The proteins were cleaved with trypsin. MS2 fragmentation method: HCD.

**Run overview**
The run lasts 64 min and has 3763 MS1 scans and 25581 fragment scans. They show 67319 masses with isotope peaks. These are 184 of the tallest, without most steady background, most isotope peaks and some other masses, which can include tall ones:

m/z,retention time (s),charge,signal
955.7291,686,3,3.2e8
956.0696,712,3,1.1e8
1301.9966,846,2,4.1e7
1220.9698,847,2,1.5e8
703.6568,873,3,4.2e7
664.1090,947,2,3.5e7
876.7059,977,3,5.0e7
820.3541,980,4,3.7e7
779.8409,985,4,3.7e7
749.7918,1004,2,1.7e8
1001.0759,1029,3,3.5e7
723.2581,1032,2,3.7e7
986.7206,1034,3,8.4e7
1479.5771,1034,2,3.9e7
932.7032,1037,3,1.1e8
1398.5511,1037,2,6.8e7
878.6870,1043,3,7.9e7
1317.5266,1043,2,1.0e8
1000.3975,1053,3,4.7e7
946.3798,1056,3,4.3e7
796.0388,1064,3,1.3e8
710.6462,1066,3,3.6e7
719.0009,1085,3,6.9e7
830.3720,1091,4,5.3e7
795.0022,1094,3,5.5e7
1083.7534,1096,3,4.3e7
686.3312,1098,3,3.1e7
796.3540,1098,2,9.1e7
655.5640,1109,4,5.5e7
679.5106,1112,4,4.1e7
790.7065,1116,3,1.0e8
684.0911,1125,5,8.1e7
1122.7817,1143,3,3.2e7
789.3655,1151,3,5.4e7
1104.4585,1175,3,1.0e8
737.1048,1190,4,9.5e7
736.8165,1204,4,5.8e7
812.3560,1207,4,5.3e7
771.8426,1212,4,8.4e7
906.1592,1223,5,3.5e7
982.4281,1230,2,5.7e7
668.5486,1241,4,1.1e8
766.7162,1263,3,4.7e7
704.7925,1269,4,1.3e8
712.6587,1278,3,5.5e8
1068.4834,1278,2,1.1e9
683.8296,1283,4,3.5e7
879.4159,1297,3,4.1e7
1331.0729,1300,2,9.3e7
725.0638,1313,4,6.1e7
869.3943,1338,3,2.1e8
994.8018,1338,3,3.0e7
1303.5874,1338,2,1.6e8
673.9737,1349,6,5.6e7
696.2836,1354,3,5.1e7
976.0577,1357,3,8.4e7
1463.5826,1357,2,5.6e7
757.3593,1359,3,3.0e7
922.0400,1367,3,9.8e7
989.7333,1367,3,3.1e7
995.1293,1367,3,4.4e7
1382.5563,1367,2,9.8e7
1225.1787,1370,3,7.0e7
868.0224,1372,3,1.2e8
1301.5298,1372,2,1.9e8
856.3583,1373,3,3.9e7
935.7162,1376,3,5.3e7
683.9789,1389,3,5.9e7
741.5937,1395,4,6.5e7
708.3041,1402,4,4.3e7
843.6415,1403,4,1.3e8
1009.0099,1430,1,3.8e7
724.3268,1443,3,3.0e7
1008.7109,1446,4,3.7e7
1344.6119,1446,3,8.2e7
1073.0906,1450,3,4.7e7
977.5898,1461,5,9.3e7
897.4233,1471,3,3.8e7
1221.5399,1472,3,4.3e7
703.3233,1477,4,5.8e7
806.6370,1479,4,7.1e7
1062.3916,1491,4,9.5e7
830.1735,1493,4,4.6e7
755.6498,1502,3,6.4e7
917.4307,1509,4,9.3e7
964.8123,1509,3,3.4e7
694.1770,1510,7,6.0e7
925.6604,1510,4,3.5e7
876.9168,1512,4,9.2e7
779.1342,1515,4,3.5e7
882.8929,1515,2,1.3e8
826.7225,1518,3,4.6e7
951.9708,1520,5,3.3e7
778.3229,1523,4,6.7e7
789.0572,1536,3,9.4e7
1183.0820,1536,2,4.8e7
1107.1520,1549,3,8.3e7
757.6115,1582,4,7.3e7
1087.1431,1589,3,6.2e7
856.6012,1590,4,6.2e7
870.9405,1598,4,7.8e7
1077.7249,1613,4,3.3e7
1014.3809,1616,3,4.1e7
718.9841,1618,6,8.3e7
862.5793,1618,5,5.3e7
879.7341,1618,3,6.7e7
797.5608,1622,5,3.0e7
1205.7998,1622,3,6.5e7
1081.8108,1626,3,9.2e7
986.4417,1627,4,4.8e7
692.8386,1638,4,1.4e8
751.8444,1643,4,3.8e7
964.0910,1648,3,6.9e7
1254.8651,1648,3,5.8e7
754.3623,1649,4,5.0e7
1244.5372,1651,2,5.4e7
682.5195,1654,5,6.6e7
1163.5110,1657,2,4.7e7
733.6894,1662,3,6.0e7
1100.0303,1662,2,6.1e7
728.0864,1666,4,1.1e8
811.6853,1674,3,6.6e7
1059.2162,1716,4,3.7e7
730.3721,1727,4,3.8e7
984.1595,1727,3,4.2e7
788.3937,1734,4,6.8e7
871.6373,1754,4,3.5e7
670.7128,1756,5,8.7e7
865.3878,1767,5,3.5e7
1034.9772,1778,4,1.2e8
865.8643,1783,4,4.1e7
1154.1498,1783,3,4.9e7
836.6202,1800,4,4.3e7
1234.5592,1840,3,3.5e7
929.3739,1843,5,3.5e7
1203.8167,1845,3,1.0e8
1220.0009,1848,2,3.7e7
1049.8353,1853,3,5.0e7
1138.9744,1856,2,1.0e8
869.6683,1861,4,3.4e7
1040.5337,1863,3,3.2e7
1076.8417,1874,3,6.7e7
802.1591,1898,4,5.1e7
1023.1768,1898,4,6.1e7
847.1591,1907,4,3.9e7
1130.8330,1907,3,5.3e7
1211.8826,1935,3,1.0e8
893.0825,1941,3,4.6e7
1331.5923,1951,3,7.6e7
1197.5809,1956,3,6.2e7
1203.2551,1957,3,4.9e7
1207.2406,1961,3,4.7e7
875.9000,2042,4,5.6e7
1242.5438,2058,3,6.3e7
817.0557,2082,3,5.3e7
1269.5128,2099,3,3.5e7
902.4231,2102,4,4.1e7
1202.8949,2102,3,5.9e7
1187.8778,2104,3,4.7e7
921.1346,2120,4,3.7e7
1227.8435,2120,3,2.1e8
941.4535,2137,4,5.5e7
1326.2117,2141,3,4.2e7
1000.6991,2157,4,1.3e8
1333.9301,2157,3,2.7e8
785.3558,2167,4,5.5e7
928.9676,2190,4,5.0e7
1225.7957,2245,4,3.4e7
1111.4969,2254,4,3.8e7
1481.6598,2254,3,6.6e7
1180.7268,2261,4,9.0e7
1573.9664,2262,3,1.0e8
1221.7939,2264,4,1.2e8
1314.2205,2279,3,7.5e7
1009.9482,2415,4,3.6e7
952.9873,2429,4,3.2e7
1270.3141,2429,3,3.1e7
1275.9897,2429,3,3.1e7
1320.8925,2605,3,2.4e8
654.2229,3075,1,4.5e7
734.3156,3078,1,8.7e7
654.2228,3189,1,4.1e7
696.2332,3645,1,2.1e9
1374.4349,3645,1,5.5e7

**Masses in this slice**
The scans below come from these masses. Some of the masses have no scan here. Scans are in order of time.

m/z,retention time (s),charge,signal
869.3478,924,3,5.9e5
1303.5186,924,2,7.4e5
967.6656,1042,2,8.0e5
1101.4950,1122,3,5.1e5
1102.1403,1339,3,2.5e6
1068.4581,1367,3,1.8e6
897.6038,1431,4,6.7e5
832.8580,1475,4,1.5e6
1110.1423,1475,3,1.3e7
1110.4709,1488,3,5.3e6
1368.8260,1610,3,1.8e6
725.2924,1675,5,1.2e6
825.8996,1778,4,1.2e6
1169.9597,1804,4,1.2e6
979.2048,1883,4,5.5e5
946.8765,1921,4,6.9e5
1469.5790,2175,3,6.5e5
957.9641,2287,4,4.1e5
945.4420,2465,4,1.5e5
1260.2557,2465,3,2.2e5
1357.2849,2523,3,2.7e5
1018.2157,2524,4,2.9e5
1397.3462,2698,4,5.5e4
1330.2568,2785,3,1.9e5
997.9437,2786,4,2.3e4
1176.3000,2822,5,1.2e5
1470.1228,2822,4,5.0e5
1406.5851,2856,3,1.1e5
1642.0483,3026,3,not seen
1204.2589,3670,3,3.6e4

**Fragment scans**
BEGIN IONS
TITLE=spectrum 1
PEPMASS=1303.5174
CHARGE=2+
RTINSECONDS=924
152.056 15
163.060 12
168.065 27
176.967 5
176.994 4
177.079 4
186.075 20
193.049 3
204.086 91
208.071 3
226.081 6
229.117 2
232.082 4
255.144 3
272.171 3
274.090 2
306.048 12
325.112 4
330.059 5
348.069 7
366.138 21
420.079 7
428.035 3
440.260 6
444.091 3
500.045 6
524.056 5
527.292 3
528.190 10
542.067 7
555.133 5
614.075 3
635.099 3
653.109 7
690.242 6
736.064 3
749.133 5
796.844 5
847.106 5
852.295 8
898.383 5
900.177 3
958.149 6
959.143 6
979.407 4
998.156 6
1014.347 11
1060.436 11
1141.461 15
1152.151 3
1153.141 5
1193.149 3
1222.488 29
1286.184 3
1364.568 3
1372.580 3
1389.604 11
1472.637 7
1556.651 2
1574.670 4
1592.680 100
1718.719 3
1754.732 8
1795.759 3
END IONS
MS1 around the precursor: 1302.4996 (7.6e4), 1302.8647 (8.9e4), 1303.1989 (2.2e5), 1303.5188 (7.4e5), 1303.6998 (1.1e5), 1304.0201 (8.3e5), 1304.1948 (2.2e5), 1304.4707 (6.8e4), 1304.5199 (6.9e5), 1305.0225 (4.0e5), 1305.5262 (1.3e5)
First choice: VESGENC[+57.0215]SSPAPR, glycosylated (about 1216 Da of glycan, composition uncertain)
Match probability: 90%
Interpreted peaks: oxonium HexNAc-2H2O (168.065), oxonium HexNAc-H2O (186.075), oxonium HexNAc (204.086), b2 (229.117), y2-NH3 (255.144), y2 (272.171), oxonium HexHexNAc (366.138), y4 (440.260), y5 (527.292), oxonium Hex2HexNAc (528.190), Y1(2+) (796.844), Y2(2+) (898.383), Y3(2+) (979.407), Y4(2+) (1060.436), Y5(2+) (1141.461), Y0 (1389.604), Y1 (1592.680), Y2 (1795.759)

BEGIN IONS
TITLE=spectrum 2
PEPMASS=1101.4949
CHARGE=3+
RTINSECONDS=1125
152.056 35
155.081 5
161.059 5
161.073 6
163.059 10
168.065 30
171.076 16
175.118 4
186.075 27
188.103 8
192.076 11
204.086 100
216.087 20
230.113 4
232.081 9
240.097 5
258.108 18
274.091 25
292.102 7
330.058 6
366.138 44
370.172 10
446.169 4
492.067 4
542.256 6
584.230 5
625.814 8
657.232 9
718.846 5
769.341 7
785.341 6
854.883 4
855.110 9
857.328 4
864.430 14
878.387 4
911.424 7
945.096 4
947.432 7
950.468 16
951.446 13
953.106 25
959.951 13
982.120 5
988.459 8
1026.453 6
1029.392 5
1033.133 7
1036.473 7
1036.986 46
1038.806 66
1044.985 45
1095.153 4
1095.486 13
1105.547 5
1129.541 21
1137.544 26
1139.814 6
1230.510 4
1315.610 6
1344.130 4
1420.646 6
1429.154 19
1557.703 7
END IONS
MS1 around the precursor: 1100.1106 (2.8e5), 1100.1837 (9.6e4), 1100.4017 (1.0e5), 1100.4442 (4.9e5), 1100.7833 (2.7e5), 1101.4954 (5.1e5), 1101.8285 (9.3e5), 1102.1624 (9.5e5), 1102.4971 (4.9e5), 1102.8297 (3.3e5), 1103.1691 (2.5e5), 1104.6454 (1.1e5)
First choice: GMP[+15.9949]GSP[+15.9949]GGPGSDGKP[+15.9949]GPP[+15.9949]GSQGESGRP[+15.9949]GPP[+15.9949]GPSGPR
Match probability: 25%
Other contenders: GMP[+15.9949]GSP[+15.9949]GGP[+15.9949]GSDGKPGPP[+15.9949]GSQGESGRP[+15.9949]GPP[+15.9949]GPSGPR (confidence 5%)
Interpreted peaks, assuming the first: a2 (161.073), y1 (175.118), int P[+15.9949]GS-H2O (240.097), int P[+15.9949]GS (258.108), b5 (446.169), int PGSDGK (542.256), y13(2+) (625.814), y15(2+) (718.846), y19(2+) (911.424), y10 (950.468), y20-NH3(2+) (951.446), y20(2+) (959.951), y21(2+) (988.459), b12 (1029.392), y22-NH3(2+) (1036.473), y34(3+) (1038.806), y22(2+) (1044.985), precursor-H2O(3+) (1095.486), y24(2+) (1137.544), y28(2+) (1315.610), y29(2+) (1344.130), y31-NH3(2+) (1420.646), y31(2+) (1429.154), y34(2+) (1557.703)

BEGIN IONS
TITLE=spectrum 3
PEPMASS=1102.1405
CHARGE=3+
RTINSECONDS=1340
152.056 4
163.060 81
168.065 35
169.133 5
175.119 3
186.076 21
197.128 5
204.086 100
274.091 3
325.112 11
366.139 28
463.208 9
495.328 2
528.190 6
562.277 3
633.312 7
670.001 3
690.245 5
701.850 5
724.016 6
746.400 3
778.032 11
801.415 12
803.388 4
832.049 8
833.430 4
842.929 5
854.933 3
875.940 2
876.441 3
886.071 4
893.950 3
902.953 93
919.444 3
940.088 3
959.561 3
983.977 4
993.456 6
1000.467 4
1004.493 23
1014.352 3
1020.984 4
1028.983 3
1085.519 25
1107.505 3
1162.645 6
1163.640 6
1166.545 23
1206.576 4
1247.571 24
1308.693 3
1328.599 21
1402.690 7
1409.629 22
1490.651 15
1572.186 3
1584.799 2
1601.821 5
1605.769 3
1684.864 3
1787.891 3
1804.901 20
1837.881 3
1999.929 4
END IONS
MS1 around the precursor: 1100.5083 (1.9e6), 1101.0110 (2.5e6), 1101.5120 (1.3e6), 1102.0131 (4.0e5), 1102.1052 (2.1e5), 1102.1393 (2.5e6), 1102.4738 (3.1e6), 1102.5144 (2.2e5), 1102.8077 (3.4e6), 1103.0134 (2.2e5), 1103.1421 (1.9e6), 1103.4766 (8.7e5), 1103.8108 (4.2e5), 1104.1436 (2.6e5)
First choice: KAPVVNC[+57.0215]SIAVC[+57.0215]QR carrying about 1703 Da of N-glycan of unsettled composition
Match probability: 90%
Interpreted peaks: oxonium HexNAc-2H2O (168.065), int PV-CO (169.133), y1 (175.119), oxonium HexNAc-H2O (186.076), int PV (197.128), oxonium HexNAc (204.086), oxonium HexHexNAc (366.139), y3 (463.208), b5 (495.328), oxonium Hex2HexNAc (528.190), y4 (562.277), y5 (633.312), Y2(3+) (670.001), y12(2+) (701.850), Y3(3+) (724.016), y6 (746.400), Y4(3+) (778.032), Y0(2+) (801.415), Y5(3+) (832.049), y7 (833.430), Y1(2+) (902.953), y8 (993.456), Y2(2+) (1004.493), Y3(2+) (1085.519), y9 (1107.505), Y4(2+) (1166.545), y10 (1206.576), Y5(2+) (1247.571), y12 (1402.690), Y0 (1601.821), Y1 (1804.901)

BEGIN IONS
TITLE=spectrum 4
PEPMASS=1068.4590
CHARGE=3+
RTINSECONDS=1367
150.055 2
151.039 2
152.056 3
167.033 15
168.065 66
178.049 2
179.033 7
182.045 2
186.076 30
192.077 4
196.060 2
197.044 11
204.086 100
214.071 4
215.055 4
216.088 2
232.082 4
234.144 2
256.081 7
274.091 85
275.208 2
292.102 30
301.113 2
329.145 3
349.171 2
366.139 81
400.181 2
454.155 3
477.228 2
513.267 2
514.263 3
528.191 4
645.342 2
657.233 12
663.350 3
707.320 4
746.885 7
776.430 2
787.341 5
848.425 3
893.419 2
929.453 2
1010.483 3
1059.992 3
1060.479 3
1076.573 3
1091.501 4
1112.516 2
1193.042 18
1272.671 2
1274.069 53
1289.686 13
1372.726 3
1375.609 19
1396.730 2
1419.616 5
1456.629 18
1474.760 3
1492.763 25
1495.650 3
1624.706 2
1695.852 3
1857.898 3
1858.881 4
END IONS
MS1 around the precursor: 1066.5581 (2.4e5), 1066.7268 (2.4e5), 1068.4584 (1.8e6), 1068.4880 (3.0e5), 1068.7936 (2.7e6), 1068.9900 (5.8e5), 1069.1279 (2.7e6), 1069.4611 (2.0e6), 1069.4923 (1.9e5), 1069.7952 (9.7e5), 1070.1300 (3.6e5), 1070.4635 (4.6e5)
First choice: NVTAQIC[+57.0215]IDKK with an N-glycan of about 1914 Da, composition not settled
Match probability: 90%
Interpreted peaks: oxonium HexNAc-2H2O (168.065), oxonium HexNAc-H2O (186.076), oxonium HexNAc (204.086), oxonium NeuAc-H2O (274.091), y2 (275.208), oxonium NeuAc (292.102), oxonium HexHexNAc (366.139), b5 (514.263), oxonium Hex2HexNAc (528.191), y5-H2O (645.342), oxonium HexHexNAcNeuAc (657.233), y5 (663.350), Y1(2+) (746.885), y6 (776.430), Y2(2+) (848.425), Y3(2+) (929.453), Y4(2+) (1010.483), y9 (1076.573), Y5(2+) (1091.501), Y0 (1289.686), Y1 (1492.763), Y2 (1695.852), Y3 (1857.898)

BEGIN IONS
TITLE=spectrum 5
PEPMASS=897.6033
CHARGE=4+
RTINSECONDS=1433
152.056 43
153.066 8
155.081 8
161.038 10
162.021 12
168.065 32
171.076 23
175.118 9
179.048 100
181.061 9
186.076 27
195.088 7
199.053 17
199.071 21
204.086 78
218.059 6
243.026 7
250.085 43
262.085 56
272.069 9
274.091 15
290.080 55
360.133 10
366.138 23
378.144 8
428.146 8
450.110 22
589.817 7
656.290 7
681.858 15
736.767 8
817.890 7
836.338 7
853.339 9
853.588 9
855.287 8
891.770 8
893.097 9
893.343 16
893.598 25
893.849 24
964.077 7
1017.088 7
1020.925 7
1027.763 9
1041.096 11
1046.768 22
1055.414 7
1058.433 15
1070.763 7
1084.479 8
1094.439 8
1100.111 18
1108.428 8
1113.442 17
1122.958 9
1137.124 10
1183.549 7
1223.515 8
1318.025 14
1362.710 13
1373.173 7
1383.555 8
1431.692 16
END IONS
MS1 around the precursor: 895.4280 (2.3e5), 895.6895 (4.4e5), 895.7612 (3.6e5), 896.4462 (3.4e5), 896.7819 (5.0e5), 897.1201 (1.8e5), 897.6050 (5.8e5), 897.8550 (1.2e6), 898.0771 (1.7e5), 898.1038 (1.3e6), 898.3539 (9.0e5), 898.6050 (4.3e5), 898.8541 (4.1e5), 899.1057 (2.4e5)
First choice: C[+57.0215]EC[+57.0215]GPGGHVTC[+57.0215]QEGAAC[+57.0215]GPHEEC[+57.0215]RLEDGVQAC[+57.0215]
Match probability: 90%
Interpreted peaks: int GP (155.081), y1-H2O (161.038), y1 (179.048), int GH (195.088), int C[+57.0215]G (218.059), y2 (250.085), a2 (262.085), b2-H2O (272.069), b2 (290.080), y3-H2O (360.133), y3 (378.144), b8(2+) (428.146), b3 (450.110), b13(2+) (736.767), b8 (855.287), precursor-H2O(4+) (893.097), precursor-NH3(4+) (893.343), precursor-NH3(4+)+i (893.598), precursor-NH3(4+)+2i (893.849), y18-H2O(2+) (1020.925), y28(3+) (1027.763), y29(3+) (1046.768), b10 (1055.414), y19(2+) (1058.433), b29(3+) (1070.763), y30(3+) (1100.111), b30(3+) (1113.442), y20(2+) (1122.958), b31(3+) (1137.124)

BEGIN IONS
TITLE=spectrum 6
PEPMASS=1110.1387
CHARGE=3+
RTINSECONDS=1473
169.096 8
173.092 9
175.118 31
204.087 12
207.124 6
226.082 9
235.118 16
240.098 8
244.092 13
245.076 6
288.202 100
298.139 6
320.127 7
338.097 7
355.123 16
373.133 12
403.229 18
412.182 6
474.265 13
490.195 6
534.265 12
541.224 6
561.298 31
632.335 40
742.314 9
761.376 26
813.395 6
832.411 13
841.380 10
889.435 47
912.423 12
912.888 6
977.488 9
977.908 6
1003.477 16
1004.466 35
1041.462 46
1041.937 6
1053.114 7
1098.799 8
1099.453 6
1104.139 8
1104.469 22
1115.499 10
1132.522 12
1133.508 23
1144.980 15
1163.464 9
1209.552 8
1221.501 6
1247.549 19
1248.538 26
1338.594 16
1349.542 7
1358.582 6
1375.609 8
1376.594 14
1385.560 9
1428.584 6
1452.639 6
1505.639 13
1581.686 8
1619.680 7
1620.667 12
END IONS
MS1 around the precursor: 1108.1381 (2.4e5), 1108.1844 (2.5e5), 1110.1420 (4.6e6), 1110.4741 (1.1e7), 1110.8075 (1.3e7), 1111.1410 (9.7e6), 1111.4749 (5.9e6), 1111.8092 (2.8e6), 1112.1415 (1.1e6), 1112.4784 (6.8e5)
First choice: TAM[+15.9949]STPHVAEPAENEQDEQDENGAEASADLR
Match probability: 99%
Interpreted peaks: int PA (169.096), b2 (173.092), y1 (175.118), int PH-CO (207.124), int EN-H2O (226.082), int PH (235.118), int EN (244.092), int DE (245.076), y2 (288.202), int AEP (298.139), b3 (320.127), int ENE-H2O (355.123), int ENE (373.133), y3 (403.229), int PAEN (412.182), y4 (474.265), b5-H2O (490.195), int PHVAE (534.265), int PAENE (541.224), y5 (561.298), y6 (632.335), b7 (742.314), y7 (761.376), a8 (813.395), y8 (832.411), b8 (841.380), y9 (889.435), b9 (912.423), b17(2+) (912.888), y10 (1003.477), b10 (1041.462), precursor-H2O(3+) (1104.139), precursor-NH3(3+) (1104.469), y11-NH3 (1115.499), y11 (1132.522), b21(2+) (1163.464), b12 (1209.552), y12 (1247.549), b13 (1338.594), y13-NH3 (1358.582), y13 (1375.609), b14 (1452.639), b15 (1581.686), y15 (1619.680)

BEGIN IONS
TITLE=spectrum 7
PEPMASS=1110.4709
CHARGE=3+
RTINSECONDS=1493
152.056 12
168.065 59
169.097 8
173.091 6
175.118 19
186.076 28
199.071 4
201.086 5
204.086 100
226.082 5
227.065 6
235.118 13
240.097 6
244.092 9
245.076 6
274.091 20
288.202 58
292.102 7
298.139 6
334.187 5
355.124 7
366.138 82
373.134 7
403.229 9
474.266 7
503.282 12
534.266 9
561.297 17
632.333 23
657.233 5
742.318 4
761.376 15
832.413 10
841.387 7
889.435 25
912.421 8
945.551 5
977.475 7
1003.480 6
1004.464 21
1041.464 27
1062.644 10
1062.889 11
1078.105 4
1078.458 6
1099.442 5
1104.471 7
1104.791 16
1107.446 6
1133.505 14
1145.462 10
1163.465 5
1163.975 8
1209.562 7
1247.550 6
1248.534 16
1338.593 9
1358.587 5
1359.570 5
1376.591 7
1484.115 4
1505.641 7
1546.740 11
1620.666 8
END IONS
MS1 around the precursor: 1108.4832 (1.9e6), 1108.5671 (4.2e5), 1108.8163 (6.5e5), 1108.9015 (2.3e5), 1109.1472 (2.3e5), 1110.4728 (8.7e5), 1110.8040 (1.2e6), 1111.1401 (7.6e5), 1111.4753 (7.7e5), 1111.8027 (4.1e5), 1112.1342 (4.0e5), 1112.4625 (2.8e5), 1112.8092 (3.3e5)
Relative to scan 6, this peptide measures about 1.00 Da heavier. The peaks in common include that scan's y2, y3, y4, y5, y6, y7, y8 and y9. Shifted by that mass: that scan's y10 to 1004.464, y11 to 1133.505, y12 to 1248.534, y13 to 1376.591, y15 to 1620.666.
First choice: TAM[+15.9949]STPHVAEPAENEQDEQDEN[+0.9840]GAEASADLR
Match probability: 99%
Interpreted peaks: int PA (169.097), b2 (173.091), y1 (175.118), int AE (201.086), int EN-H2O (226.082), int DE-H2O (227.065), int PH (235.118), int EN (244.092), int DE (245.076), y2 (288.202), int AEP (298.139), int PHV (334.187), int ENE-H2O (355.124), int ENE (373.134), y3 (403.229), y4 (474.266), int PHVAE (534.266), y5 (561.297), y6 (632.333), b7 (742.318), y7 (761.376), y8 (832.413), b8 (841.387), y9 (889.435), b9 (912.421), y10 (1004.464), b10 (1041.464), precursor-H2O(3+) (1104.471), precursor-NH3(3+) (1104.791), y11 (1133.505), b21(2+) (1163.465), b21(2+)+i (1163.975), b12 (1209.562), y12 (1248.534), b13 (1338.593), y13-H2O (1358.587), y13-NH3 (1359.570), y13 (1376.591), y14 (1505.641), y15 (1620.666)

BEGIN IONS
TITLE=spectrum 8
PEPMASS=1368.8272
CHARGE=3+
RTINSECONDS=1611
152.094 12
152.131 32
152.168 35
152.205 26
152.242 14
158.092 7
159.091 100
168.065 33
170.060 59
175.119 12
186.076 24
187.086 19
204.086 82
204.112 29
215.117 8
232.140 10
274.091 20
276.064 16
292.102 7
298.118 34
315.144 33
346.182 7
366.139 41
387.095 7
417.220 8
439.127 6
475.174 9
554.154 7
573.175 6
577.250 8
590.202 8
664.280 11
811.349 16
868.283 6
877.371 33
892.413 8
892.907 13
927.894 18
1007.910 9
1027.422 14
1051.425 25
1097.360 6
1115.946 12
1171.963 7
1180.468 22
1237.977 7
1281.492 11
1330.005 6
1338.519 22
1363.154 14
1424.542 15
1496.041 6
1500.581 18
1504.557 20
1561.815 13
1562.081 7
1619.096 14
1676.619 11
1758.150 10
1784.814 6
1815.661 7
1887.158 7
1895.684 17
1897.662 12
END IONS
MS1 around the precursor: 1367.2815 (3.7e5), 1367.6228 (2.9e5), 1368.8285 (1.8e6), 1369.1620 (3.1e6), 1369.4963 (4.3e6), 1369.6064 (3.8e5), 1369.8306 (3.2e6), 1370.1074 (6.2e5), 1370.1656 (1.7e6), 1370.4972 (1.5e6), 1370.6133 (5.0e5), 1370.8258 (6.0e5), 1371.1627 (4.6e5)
First choice: WQC[+57.0215]DYDNDC[+57.0215]GDNSDEESC[+57.0215]TPRPC[+57.0215]SESEFSC[+57.0215]ANGR
Match probability: 99%
Interpreted peaks: y1-NH3 (158.092), imm W (159.091), y1 (175.119), y2 (232.140), int C[+57.0215]D (276.064), b2-NH3 (298.118), b2 (315.144), y3 (346.182), y4 (417.220), int C[+57.0215]DY (439.127), b3 (475.174), int C[+57.0215]DYD (554.154), b4-NH3 (573.175), y5 (577.250), b4 (590.202), y6 (664.280), y7 (811.349), b6 (868.283), y15(2+) (877.371), y16(2+) (927.894), y17(2+) (1007.910), y9 (1027.422), y18(2+) (1051.425), b8 (1097.360), y19(2+) (1115.946), y20-NH3(2+) (1171.963), y20(2+) (1180.468), y21(2+) (1237.977), y22(2+) (1281.492), y23-NH3(2+) (1330.005), y23(2+) (1338.519), precursor-NH3(3+) (1363.154), y25(2+) (1424.542), y26-NH3(2+) (1496.041), y13 (1500.581), y26(2+) (1504.557), y27(2+) (1562.081), y28(2+) (1619.096), y29(2+) (1676.619), y30(2+) (1758.150), y31(2+) (1815.661), y32-NH3(2+) (1887.158)

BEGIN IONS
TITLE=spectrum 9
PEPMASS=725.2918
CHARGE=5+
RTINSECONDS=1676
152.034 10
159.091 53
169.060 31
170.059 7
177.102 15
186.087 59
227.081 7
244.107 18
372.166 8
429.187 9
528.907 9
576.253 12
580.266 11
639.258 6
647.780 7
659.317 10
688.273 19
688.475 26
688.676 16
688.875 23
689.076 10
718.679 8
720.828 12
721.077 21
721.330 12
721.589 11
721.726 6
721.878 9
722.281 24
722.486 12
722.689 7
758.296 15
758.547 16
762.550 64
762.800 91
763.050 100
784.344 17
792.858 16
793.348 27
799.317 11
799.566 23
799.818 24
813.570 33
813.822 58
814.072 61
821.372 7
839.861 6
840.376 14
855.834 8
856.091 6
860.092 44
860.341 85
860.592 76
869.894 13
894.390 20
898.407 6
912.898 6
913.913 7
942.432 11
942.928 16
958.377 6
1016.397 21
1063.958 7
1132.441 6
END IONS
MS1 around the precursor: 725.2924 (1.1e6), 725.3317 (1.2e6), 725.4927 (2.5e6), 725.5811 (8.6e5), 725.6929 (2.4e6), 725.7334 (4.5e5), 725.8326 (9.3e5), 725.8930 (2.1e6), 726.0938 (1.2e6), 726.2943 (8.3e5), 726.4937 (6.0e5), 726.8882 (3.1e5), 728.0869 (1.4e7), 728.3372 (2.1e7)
First choice: GQWGFPSC[+57.0215]RPC[+57.0215]VC[+57.0215]N[+0.9840]GHADEC[+57.0215]NTHTGAC[+57.0215]LGC[+57.0215]R
Match probability: 50%
Interpreted peaks: imm W (159.091), b2-NH3 (169.060), b2 (186.087), b3 (372.166), b4 (429.187), b5 (576.253), y17(3+) (639.258), y29(5+) (688.273), y29(5+)+i (688.475), y29(5+)+2i (688.676), y29(5+)+3i (688.875), y7 (793.348), y8 (894.390), y17(2+) (958.377), y26(3+) (1016.397)

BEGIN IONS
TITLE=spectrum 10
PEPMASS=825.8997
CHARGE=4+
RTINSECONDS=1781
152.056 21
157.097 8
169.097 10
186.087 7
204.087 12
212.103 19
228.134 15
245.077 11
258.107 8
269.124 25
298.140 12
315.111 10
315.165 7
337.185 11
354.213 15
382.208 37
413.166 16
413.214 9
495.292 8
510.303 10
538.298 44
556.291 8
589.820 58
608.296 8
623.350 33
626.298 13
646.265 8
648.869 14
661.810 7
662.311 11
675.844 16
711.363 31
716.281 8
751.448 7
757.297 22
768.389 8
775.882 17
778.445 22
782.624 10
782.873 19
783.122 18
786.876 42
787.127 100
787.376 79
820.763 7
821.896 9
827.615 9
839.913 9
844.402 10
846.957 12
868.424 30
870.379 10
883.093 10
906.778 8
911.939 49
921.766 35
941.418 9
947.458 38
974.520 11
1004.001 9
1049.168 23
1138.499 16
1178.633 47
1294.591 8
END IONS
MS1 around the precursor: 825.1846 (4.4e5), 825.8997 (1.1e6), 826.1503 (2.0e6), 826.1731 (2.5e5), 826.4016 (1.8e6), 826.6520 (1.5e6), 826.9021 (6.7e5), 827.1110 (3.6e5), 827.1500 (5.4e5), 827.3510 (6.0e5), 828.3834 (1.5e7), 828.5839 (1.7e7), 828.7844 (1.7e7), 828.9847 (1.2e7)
First choice: GVPNGIPAEDSEQLASGQEAGDPGC[+57.0215]LKPLHEK
Match probability: 90%
Interpreted peaks: b2 (157.097), int EAG (258.107), int PNG (269.124), int PAE (298.140), int PGC[+57.0215] (315.111), int PNGI (382.208), int PAED (413.166), y3 (413.214), a6 (510.303), b6 (538.298), int PGC[+57.0215]LK (556.291), y10(2+) (589.820), y17(3+) (608.296), y5 (623.350), y12(2+) (675.844), y13(2+) (711.363), y6 (751.448), y14(2+) (775.882), y30(4+) (786.876), y30(4+)+i (787.127), y30(4+)+2i (787.376), y15(2+) (839.913), y16(2+) (868.424), y17(2+) (911.939), y26(3+) (921.766), y18(2+) (947.458), y19(2+) (1004.001), y10 (1178.633), b13 (1294.591)

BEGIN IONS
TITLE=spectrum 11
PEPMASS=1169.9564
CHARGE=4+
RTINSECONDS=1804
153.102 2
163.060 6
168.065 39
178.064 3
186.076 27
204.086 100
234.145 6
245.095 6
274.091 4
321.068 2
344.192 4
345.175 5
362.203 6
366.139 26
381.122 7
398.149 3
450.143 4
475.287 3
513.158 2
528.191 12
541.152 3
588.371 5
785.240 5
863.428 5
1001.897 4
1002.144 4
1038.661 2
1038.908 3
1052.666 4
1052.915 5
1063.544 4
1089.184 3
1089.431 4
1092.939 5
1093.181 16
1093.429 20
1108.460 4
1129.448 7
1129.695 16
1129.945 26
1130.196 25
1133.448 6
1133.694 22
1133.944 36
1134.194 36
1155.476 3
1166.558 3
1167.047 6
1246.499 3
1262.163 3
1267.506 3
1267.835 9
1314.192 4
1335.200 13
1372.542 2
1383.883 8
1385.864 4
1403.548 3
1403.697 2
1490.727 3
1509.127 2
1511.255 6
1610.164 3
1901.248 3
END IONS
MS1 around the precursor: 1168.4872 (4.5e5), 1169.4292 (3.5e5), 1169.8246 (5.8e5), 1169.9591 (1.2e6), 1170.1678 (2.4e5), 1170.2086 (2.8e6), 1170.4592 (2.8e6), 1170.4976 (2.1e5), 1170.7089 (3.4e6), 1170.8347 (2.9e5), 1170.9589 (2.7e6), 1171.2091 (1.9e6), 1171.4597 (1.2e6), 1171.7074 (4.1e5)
First choice: YGC[+57.0215]C[+57.0215]PM[+15.9949]PN[+876.3223]ATC[+57.0215]C[+57.0215]SDHLHC[+57.0215]C[+57.0215]PQDTVC[+57.0215]DLIQSK
Match probability: 90%
Interpreted peaks: oxonium HexNAc-2H2O (168.065), oxonium HexNAc-H2O (186.076), oxonium HexNAc (204.086), y2 (234.145), int PM[+15.9949] (245.095), int C[+57.0215]C[+57.0215] (321.068), y3-H2O (344.192), y3-NH3 (345.175), y3 (362.203), oxonium HexHexNAc (366.139), b3 (381.122), y4 (475.287), a4 (513.158), oxonium Hex2HexNAc (528.191), b4 (541.152), y5 (588.371), b6 (785.240), y7 (863.428), y9 (1063.544), Y4(4+) (1133.448), Y4(4+)+i (1133.694), Y4(4+)+2i (1133.944), Y4(4+)+3i (1134.194), Y0(3+) (1267.506), Y0(3+)+i (1267.835), Y1(3+) (1335.200), Y1+Fuc(3+) (1383.883)

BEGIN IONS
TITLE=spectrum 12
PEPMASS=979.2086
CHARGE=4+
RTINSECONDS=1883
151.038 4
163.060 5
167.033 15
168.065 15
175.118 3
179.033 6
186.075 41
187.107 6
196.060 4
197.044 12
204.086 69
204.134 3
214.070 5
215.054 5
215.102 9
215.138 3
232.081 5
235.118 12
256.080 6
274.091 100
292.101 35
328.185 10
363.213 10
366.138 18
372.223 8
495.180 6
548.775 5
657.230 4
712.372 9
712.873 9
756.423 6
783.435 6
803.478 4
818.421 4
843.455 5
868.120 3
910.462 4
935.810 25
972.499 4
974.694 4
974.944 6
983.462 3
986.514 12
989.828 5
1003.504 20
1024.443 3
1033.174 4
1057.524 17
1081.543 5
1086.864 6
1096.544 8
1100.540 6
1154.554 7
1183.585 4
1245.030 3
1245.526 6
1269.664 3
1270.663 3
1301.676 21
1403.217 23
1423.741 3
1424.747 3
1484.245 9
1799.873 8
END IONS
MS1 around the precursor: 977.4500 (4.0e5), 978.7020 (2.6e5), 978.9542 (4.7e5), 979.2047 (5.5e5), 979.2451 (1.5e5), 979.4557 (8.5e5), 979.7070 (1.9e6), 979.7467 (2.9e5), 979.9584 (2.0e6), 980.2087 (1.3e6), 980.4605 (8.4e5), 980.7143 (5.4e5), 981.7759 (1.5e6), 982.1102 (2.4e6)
First choice: KTHLC[+57.0215]DVEIP[+15.9949]GQGPMC[+57.0215]ESNSTMPGPSLESPVSTPAGK via the M+2 peak
Match probability: 60%
Other contenders: KTHLC[+57.0215]DVEIPGQGPMC[+57.0215]ESNSTM[+15.9949]PGPSLESPVSTPAGK via the M+2 peak (confidence 15%); KTHLC[+57.0215]DVEIPGQGPM[+15.9949]C[+57.0215]ESNSTMPGPSLESPVSTPAGK via the M+2 peak (confidence 10%)
Interpreted peaks, assuming the first: y2-NH3 (187.107), y2 (204.134), y4 (372.223), b9(2+) (548.775), y15(2+) (712.372), y15(2+)+i (712.873), y8 (756.423), y9 (843.455), y10 (972.499), b8 (983.462), b9 (1096.544), b22(2+) (1245.030), b22(2+)+i (1245.526), y13 (1269.664), y13+i (1270.663), y15 (1423.741), y15+i (1424.747)

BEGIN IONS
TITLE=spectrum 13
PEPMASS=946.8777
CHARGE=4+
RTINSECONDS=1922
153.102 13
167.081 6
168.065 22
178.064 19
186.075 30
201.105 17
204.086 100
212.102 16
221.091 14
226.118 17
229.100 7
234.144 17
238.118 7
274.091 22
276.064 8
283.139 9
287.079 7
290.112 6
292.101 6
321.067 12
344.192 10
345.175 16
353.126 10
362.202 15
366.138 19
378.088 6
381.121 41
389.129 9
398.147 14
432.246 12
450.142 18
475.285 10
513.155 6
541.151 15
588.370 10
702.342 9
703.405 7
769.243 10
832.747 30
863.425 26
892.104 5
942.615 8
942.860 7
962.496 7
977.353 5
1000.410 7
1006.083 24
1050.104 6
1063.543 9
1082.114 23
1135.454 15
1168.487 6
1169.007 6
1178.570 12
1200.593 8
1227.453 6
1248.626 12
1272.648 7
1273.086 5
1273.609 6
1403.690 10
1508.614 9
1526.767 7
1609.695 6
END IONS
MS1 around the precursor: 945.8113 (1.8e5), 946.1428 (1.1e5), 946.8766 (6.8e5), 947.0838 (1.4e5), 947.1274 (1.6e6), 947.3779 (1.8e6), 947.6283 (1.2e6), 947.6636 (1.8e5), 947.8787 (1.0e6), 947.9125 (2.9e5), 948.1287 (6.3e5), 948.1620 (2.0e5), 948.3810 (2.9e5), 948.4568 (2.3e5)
First choice: YGC[+57.0215]C[+57.0215]PMPNATC[+57.0215]C[+57.0215]SDHLHC[+57.0215]C[+57.0215]PQDTVC[+57.0215]DLIQSK
Match probability: 90%
Interpreted peaks: b2 (221.091), y2 (234.144), int PNA (283.139), y3-H2O (344.192), y3-NH3 (345.175), a3 (353.126), y3 (362.202), int GC[+57.0215]C[+57.0215] (378.088), b3 (381.121), int C[+57.0215]PM (389.129), y4 (475.285), a4 (513.155), b4 (541.151), y5 (588.370), y12(2+) (702.342), b6 (769.243), y7 (863.425), precursor-NH3(4+) (942.615), precursor-NH3(4+)+i (942.860), y8 (962.496), y25(3+) (1006.083), y9 (1063.543), y27(3+) (1082.114), y28(3+) (1135.454), y10 (1178.570), y25(2+) (1508.614)

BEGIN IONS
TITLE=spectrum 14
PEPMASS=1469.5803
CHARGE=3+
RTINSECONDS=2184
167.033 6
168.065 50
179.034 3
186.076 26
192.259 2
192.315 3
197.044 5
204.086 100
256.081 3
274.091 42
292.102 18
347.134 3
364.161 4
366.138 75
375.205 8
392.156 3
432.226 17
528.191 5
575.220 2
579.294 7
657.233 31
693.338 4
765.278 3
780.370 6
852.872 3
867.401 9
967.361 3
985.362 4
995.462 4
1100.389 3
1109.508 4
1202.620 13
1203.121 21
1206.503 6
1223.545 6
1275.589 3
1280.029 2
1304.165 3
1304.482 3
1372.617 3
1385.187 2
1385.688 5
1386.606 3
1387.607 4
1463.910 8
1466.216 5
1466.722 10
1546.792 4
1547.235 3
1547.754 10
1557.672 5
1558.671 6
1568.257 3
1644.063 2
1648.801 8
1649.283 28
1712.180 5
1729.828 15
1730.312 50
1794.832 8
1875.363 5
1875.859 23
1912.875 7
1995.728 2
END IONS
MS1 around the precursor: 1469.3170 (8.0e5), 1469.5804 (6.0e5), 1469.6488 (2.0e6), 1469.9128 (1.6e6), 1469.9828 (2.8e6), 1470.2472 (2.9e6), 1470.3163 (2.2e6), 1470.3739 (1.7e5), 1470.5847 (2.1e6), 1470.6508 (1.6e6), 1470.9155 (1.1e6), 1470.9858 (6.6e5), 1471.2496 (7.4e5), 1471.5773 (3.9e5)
First choice: unassigned

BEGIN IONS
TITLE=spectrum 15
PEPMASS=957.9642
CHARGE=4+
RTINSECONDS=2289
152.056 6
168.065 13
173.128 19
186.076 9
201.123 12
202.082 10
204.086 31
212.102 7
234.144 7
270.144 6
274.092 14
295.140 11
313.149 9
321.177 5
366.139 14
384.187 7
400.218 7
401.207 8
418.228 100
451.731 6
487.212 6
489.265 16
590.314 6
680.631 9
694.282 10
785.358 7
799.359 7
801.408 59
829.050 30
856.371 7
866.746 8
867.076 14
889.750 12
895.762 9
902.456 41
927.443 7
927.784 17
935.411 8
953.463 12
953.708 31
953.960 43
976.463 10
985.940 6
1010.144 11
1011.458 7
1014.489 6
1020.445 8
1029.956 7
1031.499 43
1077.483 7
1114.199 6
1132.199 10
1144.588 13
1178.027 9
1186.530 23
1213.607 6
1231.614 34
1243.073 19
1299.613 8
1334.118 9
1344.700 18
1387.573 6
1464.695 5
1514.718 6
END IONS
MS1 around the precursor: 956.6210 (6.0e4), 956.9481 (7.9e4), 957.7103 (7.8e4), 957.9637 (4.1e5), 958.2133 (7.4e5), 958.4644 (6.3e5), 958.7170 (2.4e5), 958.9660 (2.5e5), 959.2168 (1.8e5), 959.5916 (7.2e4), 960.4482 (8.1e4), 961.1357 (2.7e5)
First choice: DNKEQFMENHNPINSATSISNIISIETPNTAPSSK
Match probability: 99%
Interpreted peaks: int SI-CO (173.128), int SI (201.123), a2 (202.082), int NP (212.102), y2 (234.144), int TAP (270.144), int TPN-H2O (295.140), int TPN (313.149), y3 (321.177), int PNTA (384.187), y4-H2O (400.218), y8(2+) (401.207), y4 (418.228), y9(2+) (451.731), b4 (487.212), y5 (489.265), y6 (590.314), b11(2+) (694.282), b13(2+) (799.359), y8 (801.408), b22(3+) (829.050), b14(2+) (856.371), b23(3+) (866.746), b23(3+)+i (867.076), b24(3+) (895.762), y9 (902.456), b16(2+) (935.411), precursor-H2O(4+) (953.463), precursor-NH3(4+) (953.708), precursor-NH3(4+)+i (953.960), b26(3+) (976.463), b17(2+) (985.940), b27(3+) (1010.144), b18-H2O(2+) (1020.445), y10 (1031.499), b19-NH3(2+) (1077.483), b30(3+) (1114.199), y11 (1144.588), b21-NH3(2+) (1178.027), b21(2+) (1186.530), y12-H2O (1213.607), y12 (1231.614), b22(2+) (1243.073), b23(2+) (1299.613), b24-H2O(2+) (1334.118), y13 (1344.700), b11 (1387.573), b27(2+) (1514.718)

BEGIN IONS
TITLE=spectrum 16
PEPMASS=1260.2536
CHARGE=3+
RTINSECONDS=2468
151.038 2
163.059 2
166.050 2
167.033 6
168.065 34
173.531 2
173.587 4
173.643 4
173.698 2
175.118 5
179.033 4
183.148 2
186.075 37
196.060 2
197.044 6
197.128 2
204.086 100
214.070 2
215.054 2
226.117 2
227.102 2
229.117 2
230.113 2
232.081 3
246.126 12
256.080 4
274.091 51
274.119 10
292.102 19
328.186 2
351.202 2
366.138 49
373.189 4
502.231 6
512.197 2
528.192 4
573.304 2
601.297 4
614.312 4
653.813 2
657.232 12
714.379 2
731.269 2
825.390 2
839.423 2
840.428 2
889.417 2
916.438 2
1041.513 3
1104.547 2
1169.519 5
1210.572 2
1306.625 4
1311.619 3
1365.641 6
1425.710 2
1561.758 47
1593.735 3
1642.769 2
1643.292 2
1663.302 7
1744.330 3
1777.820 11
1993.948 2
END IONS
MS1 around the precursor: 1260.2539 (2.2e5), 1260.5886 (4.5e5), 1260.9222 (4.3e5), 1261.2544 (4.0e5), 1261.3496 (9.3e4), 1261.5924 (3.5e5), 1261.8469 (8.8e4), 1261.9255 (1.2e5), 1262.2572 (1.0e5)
First choice: C[+57.0215]IVEVISDTLSKPSPMPVSQEC[+57.0215]FETLR plus O-linked sugar of composition HexNAc1Hex1NeuAc1 (+656.228 Da), site not determined
Match probability: 90%
Interpreted peaks: oxonium HexNAc-2H2O (168.065), y1 (175.118), oxonium HexNAc-H2O (186.075), int PV (197.128), oxonium HexNAc (204.086), int VE (229.117), a2 (246.126), oxonium NeuAc-H2O (274.091), b2 (274.119), oxonium NeuAc (292.102), int VEV (328.186), oxonium HexHexNAc (366.138), b3 (373.189), b4 (502.231), a5 (573.304), b5 (601.297), oxonium HexHexNAcNeuAc (657.232), b6 (714.379), y6 (825.390), y15(2+) (889.417), b8 (916.438), Y0(3+) (1041.513), y9 (1169.519), y11 (1365.641), b13-NH3 (1425.710), Y0(2+) (1561.758), y13 (1593.735), Y1(2+) (1663.302), y15 (1777.820)

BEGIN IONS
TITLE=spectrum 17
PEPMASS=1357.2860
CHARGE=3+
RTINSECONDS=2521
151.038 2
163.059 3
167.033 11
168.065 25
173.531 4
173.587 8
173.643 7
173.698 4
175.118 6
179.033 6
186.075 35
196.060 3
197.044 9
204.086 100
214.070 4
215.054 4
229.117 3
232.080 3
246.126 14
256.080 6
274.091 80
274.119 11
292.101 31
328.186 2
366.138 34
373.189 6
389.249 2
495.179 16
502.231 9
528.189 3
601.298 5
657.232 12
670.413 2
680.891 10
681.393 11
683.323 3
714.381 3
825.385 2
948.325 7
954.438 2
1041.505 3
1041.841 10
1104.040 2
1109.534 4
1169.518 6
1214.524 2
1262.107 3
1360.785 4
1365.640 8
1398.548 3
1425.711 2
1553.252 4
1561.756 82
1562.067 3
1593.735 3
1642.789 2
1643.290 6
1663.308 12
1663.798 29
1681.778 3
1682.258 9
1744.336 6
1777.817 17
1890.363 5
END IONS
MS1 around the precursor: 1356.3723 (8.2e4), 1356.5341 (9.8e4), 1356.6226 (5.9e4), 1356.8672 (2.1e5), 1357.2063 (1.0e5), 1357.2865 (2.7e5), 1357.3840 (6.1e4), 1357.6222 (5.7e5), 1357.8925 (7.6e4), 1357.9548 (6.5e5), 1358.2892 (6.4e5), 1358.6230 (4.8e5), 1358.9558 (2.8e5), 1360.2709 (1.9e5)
First choice: C[+57.0215]IVEVISDTLSKPSPMPVSQEC[+57.0215]FETLR and O-linked sugar of composition HexNAc1Hex1NeuAc2 (+947.323 Da), position not fixed by the fragments
Match probability: 90%
Interpreted peaks: oxonium HexNAc-2H2O (168.065), y1 (175.118), oxonium HexNAc-H2O (186.075), oxonium HexNAc (204.086), int VE (229.117), a2 (246.126), oxonium NeuAc-H2O (274.091), b2 (274.119), oxonium NeuAc (292.101), int VEV (328.186), oxonium HexHexNAc (366.138), b3 (373.189), y3 (389.249), b4 (502.231), b5 (601.298), oxonium HexHexNAcNeuAc (657.232), y11(2+) (683.323), b6 (714.381), y6 (825.385), y7 (954.438), Y0(3+) (1041.505), Y0(3+)+i (1041.841), y19(2+) (1104.040), y9 (1169.518), y11 (1365.640), b13-NH3 (1425.711), Y0(2+) (1561.756), y13 (1593.735), Y1(2+) (1663.308), Y1(2+)+i (1663.798), y15 (1777.817)

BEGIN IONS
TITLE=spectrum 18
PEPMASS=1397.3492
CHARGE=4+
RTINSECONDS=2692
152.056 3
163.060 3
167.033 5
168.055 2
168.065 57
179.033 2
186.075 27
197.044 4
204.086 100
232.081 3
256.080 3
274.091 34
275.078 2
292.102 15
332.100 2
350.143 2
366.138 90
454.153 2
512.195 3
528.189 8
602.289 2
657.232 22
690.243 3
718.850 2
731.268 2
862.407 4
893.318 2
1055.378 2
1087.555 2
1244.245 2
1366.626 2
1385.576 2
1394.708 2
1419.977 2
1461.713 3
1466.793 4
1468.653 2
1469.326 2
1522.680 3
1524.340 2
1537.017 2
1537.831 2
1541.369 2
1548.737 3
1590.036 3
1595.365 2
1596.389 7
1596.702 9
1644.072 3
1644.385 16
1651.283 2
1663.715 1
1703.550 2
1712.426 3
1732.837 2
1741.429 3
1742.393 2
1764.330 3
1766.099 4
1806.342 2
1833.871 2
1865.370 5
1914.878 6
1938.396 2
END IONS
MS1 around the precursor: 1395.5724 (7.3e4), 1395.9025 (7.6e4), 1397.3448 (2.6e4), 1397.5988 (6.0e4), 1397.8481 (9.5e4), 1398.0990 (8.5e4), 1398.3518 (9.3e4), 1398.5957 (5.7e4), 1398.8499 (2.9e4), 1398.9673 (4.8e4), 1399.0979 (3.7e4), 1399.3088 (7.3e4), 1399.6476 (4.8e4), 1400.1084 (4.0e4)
First choice: NC[+57.0215]GVN[+2059.7349]C[+57.0215]SGDVFTALIGEIASPNYPKPYPENSR
Match probability: 90%
Interpreted peaks: oxonium HexNAc-2H2O (168.065), oxonium HexNAc-H2O (186.075), oxonium HexNAc (204.086), oxonium NeuAc-H2O (274.091), b2 (275.078), oxonium NeuAc (292.102), b3 (332.100), oxonium HexHexNAc (366.138), oxonium HexHexNAcFuc (512.195), oxonium Hex2HexNAc (528.189), y5 (602.289), oxonium HexHexNAcNeuAc (657.232), y7 (862.407), y9 (1087.555), y12 (1461.713), y13 (1548.737), y15 (1732.837), Y1(2+) (1865.370), Y1+Fuc(2+) (1938.396)

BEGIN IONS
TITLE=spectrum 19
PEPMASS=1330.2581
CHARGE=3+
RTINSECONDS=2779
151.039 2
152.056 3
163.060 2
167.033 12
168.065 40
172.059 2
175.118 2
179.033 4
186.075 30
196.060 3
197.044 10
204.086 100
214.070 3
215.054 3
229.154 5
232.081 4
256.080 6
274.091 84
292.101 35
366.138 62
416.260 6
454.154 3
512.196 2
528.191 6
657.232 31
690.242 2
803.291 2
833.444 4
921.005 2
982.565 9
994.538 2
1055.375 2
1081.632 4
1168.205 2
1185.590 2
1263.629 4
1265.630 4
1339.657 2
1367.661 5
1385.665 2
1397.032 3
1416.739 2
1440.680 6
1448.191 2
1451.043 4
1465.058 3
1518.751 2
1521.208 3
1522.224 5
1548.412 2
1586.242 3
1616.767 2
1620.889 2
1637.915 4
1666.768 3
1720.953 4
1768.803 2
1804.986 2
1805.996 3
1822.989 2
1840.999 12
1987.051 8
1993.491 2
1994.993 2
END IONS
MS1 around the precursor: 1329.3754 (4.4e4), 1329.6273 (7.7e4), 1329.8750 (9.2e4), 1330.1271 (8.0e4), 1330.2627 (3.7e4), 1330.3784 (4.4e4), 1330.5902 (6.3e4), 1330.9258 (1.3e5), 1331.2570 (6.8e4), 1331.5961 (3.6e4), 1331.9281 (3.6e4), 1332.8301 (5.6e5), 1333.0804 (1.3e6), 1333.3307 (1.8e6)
First choice: N[+2350.8304]LTEVVPQLLDQLR
Match probability: 90%
Interpreted peaks: oxonium HexNAc-2H2O (168.065), y1 (175.118), oxonium HexNAc-H2O (186.075), oxonium HexNAc (204.086), oxonium NeuAc-H2O (274.091), oxonium NeuAc (292.101), oxonium HexHexNAc (366.138), y3 (416.260), oxonium HexHexNAcFuc (512.196), oxonium Hex2HexNAc (528.191), oxonium HexHexNAcNeuAc (657.232), Y1(2+) (921.005), y8 (982.565), y9 (1081.632), Y5(2+) (1265.630), Y0 (1637.915), Y1 (1840.999), Y1+Fuc (1987.051)

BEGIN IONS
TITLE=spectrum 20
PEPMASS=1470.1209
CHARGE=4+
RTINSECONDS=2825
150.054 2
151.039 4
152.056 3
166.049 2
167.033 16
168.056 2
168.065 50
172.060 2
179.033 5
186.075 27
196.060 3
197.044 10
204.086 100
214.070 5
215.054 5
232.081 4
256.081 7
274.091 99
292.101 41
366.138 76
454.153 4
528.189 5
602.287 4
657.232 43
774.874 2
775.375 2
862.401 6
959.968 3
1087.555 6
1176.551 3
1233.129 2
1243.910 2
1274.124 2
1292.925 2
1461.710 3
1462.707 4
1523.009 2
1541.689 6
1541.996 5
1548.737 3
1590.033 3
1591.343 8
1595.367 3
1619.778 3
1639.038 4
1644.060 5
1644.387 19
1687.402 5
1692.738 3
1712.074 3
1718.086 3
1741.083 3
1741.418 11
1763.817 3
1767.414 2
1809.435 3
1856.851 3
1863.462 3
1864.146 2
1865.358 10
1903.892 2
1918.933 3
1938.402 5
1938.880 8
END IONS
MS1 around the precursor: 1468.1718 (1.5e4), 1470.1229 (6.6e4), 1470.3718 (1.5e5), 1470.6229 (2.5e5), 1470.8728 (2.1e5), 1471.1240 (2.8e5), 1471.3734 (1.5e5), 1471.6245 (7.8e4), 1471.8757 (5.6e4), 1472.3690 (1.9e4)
First choice: NC[+57.0215]GVN[+2350.8304]C[+57.0215]SGDVFTALIGEIASPNYPKPYPENSR
Match probability: 90%
Interpreted peaks: oxonium HexNAc-2H2O (168.065), oxonium HexNAc-H2O (186.075), oxonium HexNAc (204.086), oxonium NeuAc-H2O (274.091), oxonium NeuAc (292.101), oxonium HexHexNAc (366.138), oxonium Hex2HexNAc (528.189), y5 (602.287), oxonium HexHexNAcNeuAc (657.232), y13(2+) (774.874), y13(2+)+i (775.375), y7 (862.401), y17(2+) (959.968), y9 (1087.555), Y1(3+) (1243.910), y12 (1461.710), y12+i (1462.707), y13 (1548.737), y14 (1619.778), Y0(2+) (1763.817), Y1(2+) (1865.358), y17 (1918.933), Y1+Fuc(2+) (1938.402)

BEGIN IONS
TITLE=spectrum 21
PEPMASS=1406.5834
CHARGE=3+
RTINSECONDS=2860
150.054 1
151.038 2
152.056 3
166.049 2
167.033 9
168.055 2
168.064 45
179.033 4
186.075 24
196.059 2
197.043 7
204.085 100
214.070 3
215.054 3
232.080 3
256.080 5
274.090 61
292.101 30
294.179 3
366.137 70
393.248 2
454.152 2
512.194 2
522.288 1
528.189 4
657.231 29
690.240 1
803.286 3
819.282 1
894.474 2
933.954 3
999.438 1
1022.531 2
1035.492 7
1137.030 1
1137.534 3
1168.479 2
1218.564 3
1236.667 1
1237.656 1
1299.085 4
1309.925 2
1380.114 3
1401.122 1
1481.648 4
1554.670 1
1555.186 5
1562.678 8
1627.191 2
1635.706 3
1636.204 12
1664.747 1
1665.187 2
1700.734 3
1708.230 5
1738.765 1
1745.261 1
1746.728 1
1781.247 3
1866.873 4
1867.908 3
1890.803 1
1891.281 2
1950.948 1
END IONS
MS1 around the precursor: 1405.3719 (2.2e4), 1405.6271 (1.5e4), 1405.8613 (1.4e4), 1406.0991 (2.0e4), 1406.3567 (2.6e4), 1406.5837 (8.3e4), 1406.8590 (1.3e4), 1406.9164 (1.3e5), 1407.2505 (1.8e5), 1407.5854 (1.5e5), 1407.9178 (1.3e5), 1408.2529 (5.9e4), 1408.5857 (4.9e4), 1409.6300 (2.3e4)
First choice: LGAC[+57.0215]N[+2350.8304]DTLQQLMEVFK
Match probability: 90%
Interpreted peaks: oxonium HexNAc-2H2O (168.064), oxonium HexNAc-H2O (186.075), oxonium HexNAc (204.085), oxonium NeuAc-H2O (274.090), oxonium NeuAc (292.101), y2 (294.179), oxonium HexHexNAc (366.137), y3 (393.248), oxonium HexHexNAcFuc (512.194), y4 (522.288), oxonium Hex2HexNAc (528.189), oxonium HexHexNAcNeuAc (657.231), y7 (894.474), Y0(2+) (933.954), y8 (1022.531), Y1(2+) (1035.492), Y2(2+) (1137.030), Y2(2+)+i (1137.534), y10 (1236.667), Y4(2+) (1299.085), Y5(2+) (1380.114), Y0 (1866.873)

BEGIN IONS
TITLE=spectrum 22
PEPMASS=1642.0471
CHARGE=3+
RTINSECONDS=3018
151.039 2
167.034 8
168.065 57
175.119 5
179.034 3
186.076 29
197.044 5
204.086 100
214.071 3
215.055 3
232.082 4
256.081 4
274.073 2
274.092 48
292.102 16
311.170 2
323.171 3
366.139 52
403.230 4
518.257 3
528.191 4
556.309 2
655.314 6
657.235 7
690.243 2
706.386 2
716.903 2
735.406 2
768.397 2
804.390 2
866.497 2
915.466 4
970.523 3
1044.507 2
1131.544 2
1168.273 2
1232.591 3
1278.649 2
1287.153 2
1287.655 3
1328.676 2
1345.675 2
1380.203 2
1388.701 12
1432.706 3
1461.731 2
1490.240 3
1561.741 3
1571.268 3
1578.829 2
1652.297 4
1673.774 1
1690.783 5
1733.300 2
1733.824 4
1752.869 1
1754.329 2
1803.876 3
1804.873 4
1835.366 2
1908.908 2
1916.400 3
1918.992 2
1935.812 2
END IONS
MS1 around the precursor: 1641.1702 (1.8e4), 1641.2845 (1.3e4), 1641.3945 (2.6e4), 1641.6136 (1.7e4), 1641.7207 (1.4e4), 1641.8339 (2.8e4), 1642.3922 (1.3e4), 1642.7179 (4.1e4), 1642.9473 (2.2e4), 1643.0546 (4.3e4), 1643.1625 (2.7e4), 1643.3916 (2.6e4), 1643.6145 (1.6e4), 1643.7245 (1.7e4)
First choice: VTQN[+2350.8304]LTLIEESLTSEFIHDIDR
Match probability: 90%
Interpreted peaks: oxonium HexNAc-2H2O (168.065), y1 (175.119), oxonium HexNAc-H2O (186.076), oxonium HexNAc (204.086), oxonium NeuAc-H2O (274.092), oxonium NeuAc (292.102), b3-H2O (311.170), oxonium HexHexNAc (366.139), y3 (403.230), y4 (518.257), oxonium Hex2HexNAc (528.191), b5 (556.309), y5 (655.314), oxonium HexHexNAcNeuAc (657.235), y6 (768.397), b8-NH3 (866.497), y7 (915.466), y8 (1044.507), y9 (1131.544), y10 (1232.591), Y0(2+) (1287.153), Y0(2+)+i (1287.655), y11 (1345.675), Y1(2+) (1388.701), y12 (1432.706), Y1+Fuc(2+) (1461.731), Y2(2+) (1490.240), y13 (1561.741), Y3(2+) (1571.268), Y4(2+) (1652.297), y14-NH3 (1673.774), y14 (1690.783), Y5(2+) (1733.300), y15 (1803.876), y15+i (1804.873), b17 (1918.992)

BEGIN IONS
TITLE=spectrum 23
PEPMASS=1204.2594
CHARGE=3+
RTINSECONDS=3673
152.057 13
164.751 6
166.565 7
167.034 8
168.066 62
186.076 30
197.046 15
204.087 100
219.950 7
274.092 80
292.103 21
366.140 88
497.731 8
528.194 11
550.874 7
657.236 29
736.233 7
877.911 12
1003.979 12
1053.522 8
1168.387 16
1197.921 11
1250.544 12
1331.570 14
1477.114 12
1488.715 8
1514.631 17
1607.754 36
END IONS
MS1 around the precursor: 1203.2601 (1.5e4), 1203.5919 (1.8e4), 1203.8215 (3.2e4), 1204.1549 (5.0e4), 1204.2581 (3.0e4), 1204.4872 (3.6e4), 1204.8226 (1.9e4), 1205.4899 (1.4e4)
First choice: none found

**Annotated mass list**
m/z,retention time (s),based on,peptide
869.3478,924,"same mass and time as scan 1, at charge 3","VESGENC[+57.0215]SSPAPR, glycosylated (about 1216 Da of glycan, composition uncertain)"
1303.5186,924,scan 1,VESGENC[+57.0215]SSPAPR carrying about 1216 Da of N-glycan of unsettled composition
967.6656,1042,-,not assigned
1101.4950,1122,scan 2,GMP[+15.9949]GSP[+15.9949]GGPGSDGKP[+15.9949]GPP[+15.9949]GSQGESGRP[+15.9949]GPP[+15.9949]GPSGPR (only a guess)
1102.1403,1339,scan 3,"KAPVVNC[+57.0215]SIAVC[+57.0215]QR, glycosylated (about 1703 Da of glycan, composition uncertain)"
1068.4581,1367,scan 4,NVTAQIC[+57.0215]IDKK plus an N-glycan near 1914 Da; its composition is open
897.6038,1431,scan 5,C[+57.0215]EC[+57.0215]GPGGHVTC[+57.0215]QEGAAC[+57.0215]GPHEEC[+57.0215]RLEDGVQAC[+57.0215]
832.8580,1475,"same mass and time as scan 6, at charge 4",TAM[+15.9949]STPHVAEPAENEQDEQDENGAEASADLR
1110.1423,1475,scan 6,TAM[+15.9949]STPHVAEPAENEQDEQDENGAEASADLR
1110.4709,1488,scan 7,TAM[+15.9949]STPHVAEPAENEQDEQDEN[+0.9840]GAEASADLR
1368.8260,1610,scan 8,WQC[+57.0215]DYDNDC[+57.0215]GDNSDEESC[+57.0215]TPRPC[+57.0215]SESEFSC[+57.0215]ANGR
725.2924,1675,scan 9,GQWGFPSC[+57.0215]RPC[+57.0215]VC[+57.0215]N[+0.9840]GHADEC[+57.0215]NTHTGAC[+57.0215]LGC[+57.0215]R (uncertain)
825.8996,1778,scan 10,GVPNGIPAEDSEQLASGQEAGDPGC[+57.0215]LKPLHEK
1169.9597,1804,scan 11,YGC[+57.0215]C[+57.0215]PM[+15.9949]PN[+876.3223]ATC[+57.0215]C[+57.0215]SDHLHC[+57.0215]C[+57.0215]PQDTVC[+57.0215]DLIQSK
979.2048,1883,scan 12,KTHLC[+57.0215]DVEIP[+15.9949]GQGPMC[+57.0215]ESNSTMPGPSLESPVSTPAGK via the M+2 peak (site uncertain)
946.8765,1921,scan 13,YGC[+57.0215]C[+57.0215]PMPNATC[+57.0215]C[+57.0215]SDHLHC[+57.0215]C[+57.0215]PQDTVC[+57.0215]DLIQSK
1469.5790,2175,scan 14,not assigned
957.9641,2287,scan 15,DNKEQFMENHNPINSATSISNIISIETPNTAPSSK
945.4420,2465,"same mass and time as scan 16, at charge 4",C[+57.0215]IVEVISDTLSKPSPMPVSQEC[+57.0215]FETLR + O-linked sugar of composition HexNAc1Hex1NeuAc1 (+656.228 Da) (site open)
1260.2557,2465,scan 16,"C[+57.0215]IVEVISDTLSKPSPMPVSQEC[+57.0215]FETLR plus O-linked sugar of composition HexNAc1Hex1NeuAc1 (+656.228 Da), site not determined"
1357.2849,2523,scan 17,C[+57.0215]IVEVISDTLSKPSPMPVSQEC[+57.0215]FETLR with O-linked sugar of composition HexNAc1Hex1NeuAc2 (+947.323 Da) (unlocalised)
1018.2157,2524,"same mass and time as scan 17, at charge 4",C[+57.0215]IVEVISDTLSKPSPMPVSQEC[+57.0215]FETLR + O-linked sugar of composition HexNAc1Hex1NeuAc2 (+947.323 Da) (site open)
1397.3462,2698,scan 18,NC[+57.0215]GVN[+2059.7349]C[+57.0215]SGDVFTALIGEIASPNYPKPYPENSR
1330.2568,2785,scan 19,N[+2350.8304]LTEVVPQLLDQLR
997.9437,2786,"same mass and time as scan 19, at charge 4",N[+2350.8304]LTEVVPQLLDQLR
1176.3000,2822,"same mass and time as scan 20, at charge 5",NC[+57.0215]GVN[+2350.8304]C[+57.0215]SGDVFTALIGEIASPNYPKPYPENSR
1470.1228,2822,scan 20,NC[+57.0215]GVN[+2350.8304]C[+57.0215]SGDVFTALIGEIASPNYPKPYPENSR
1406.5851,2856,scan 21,LGAC[+57.0215]N[+2350.8304]DTLQQLMEVFK
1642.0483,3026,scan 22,VTQN[+2350.8304]LTLIEESLTSEFIHDIDR
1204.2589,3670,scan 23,not assigned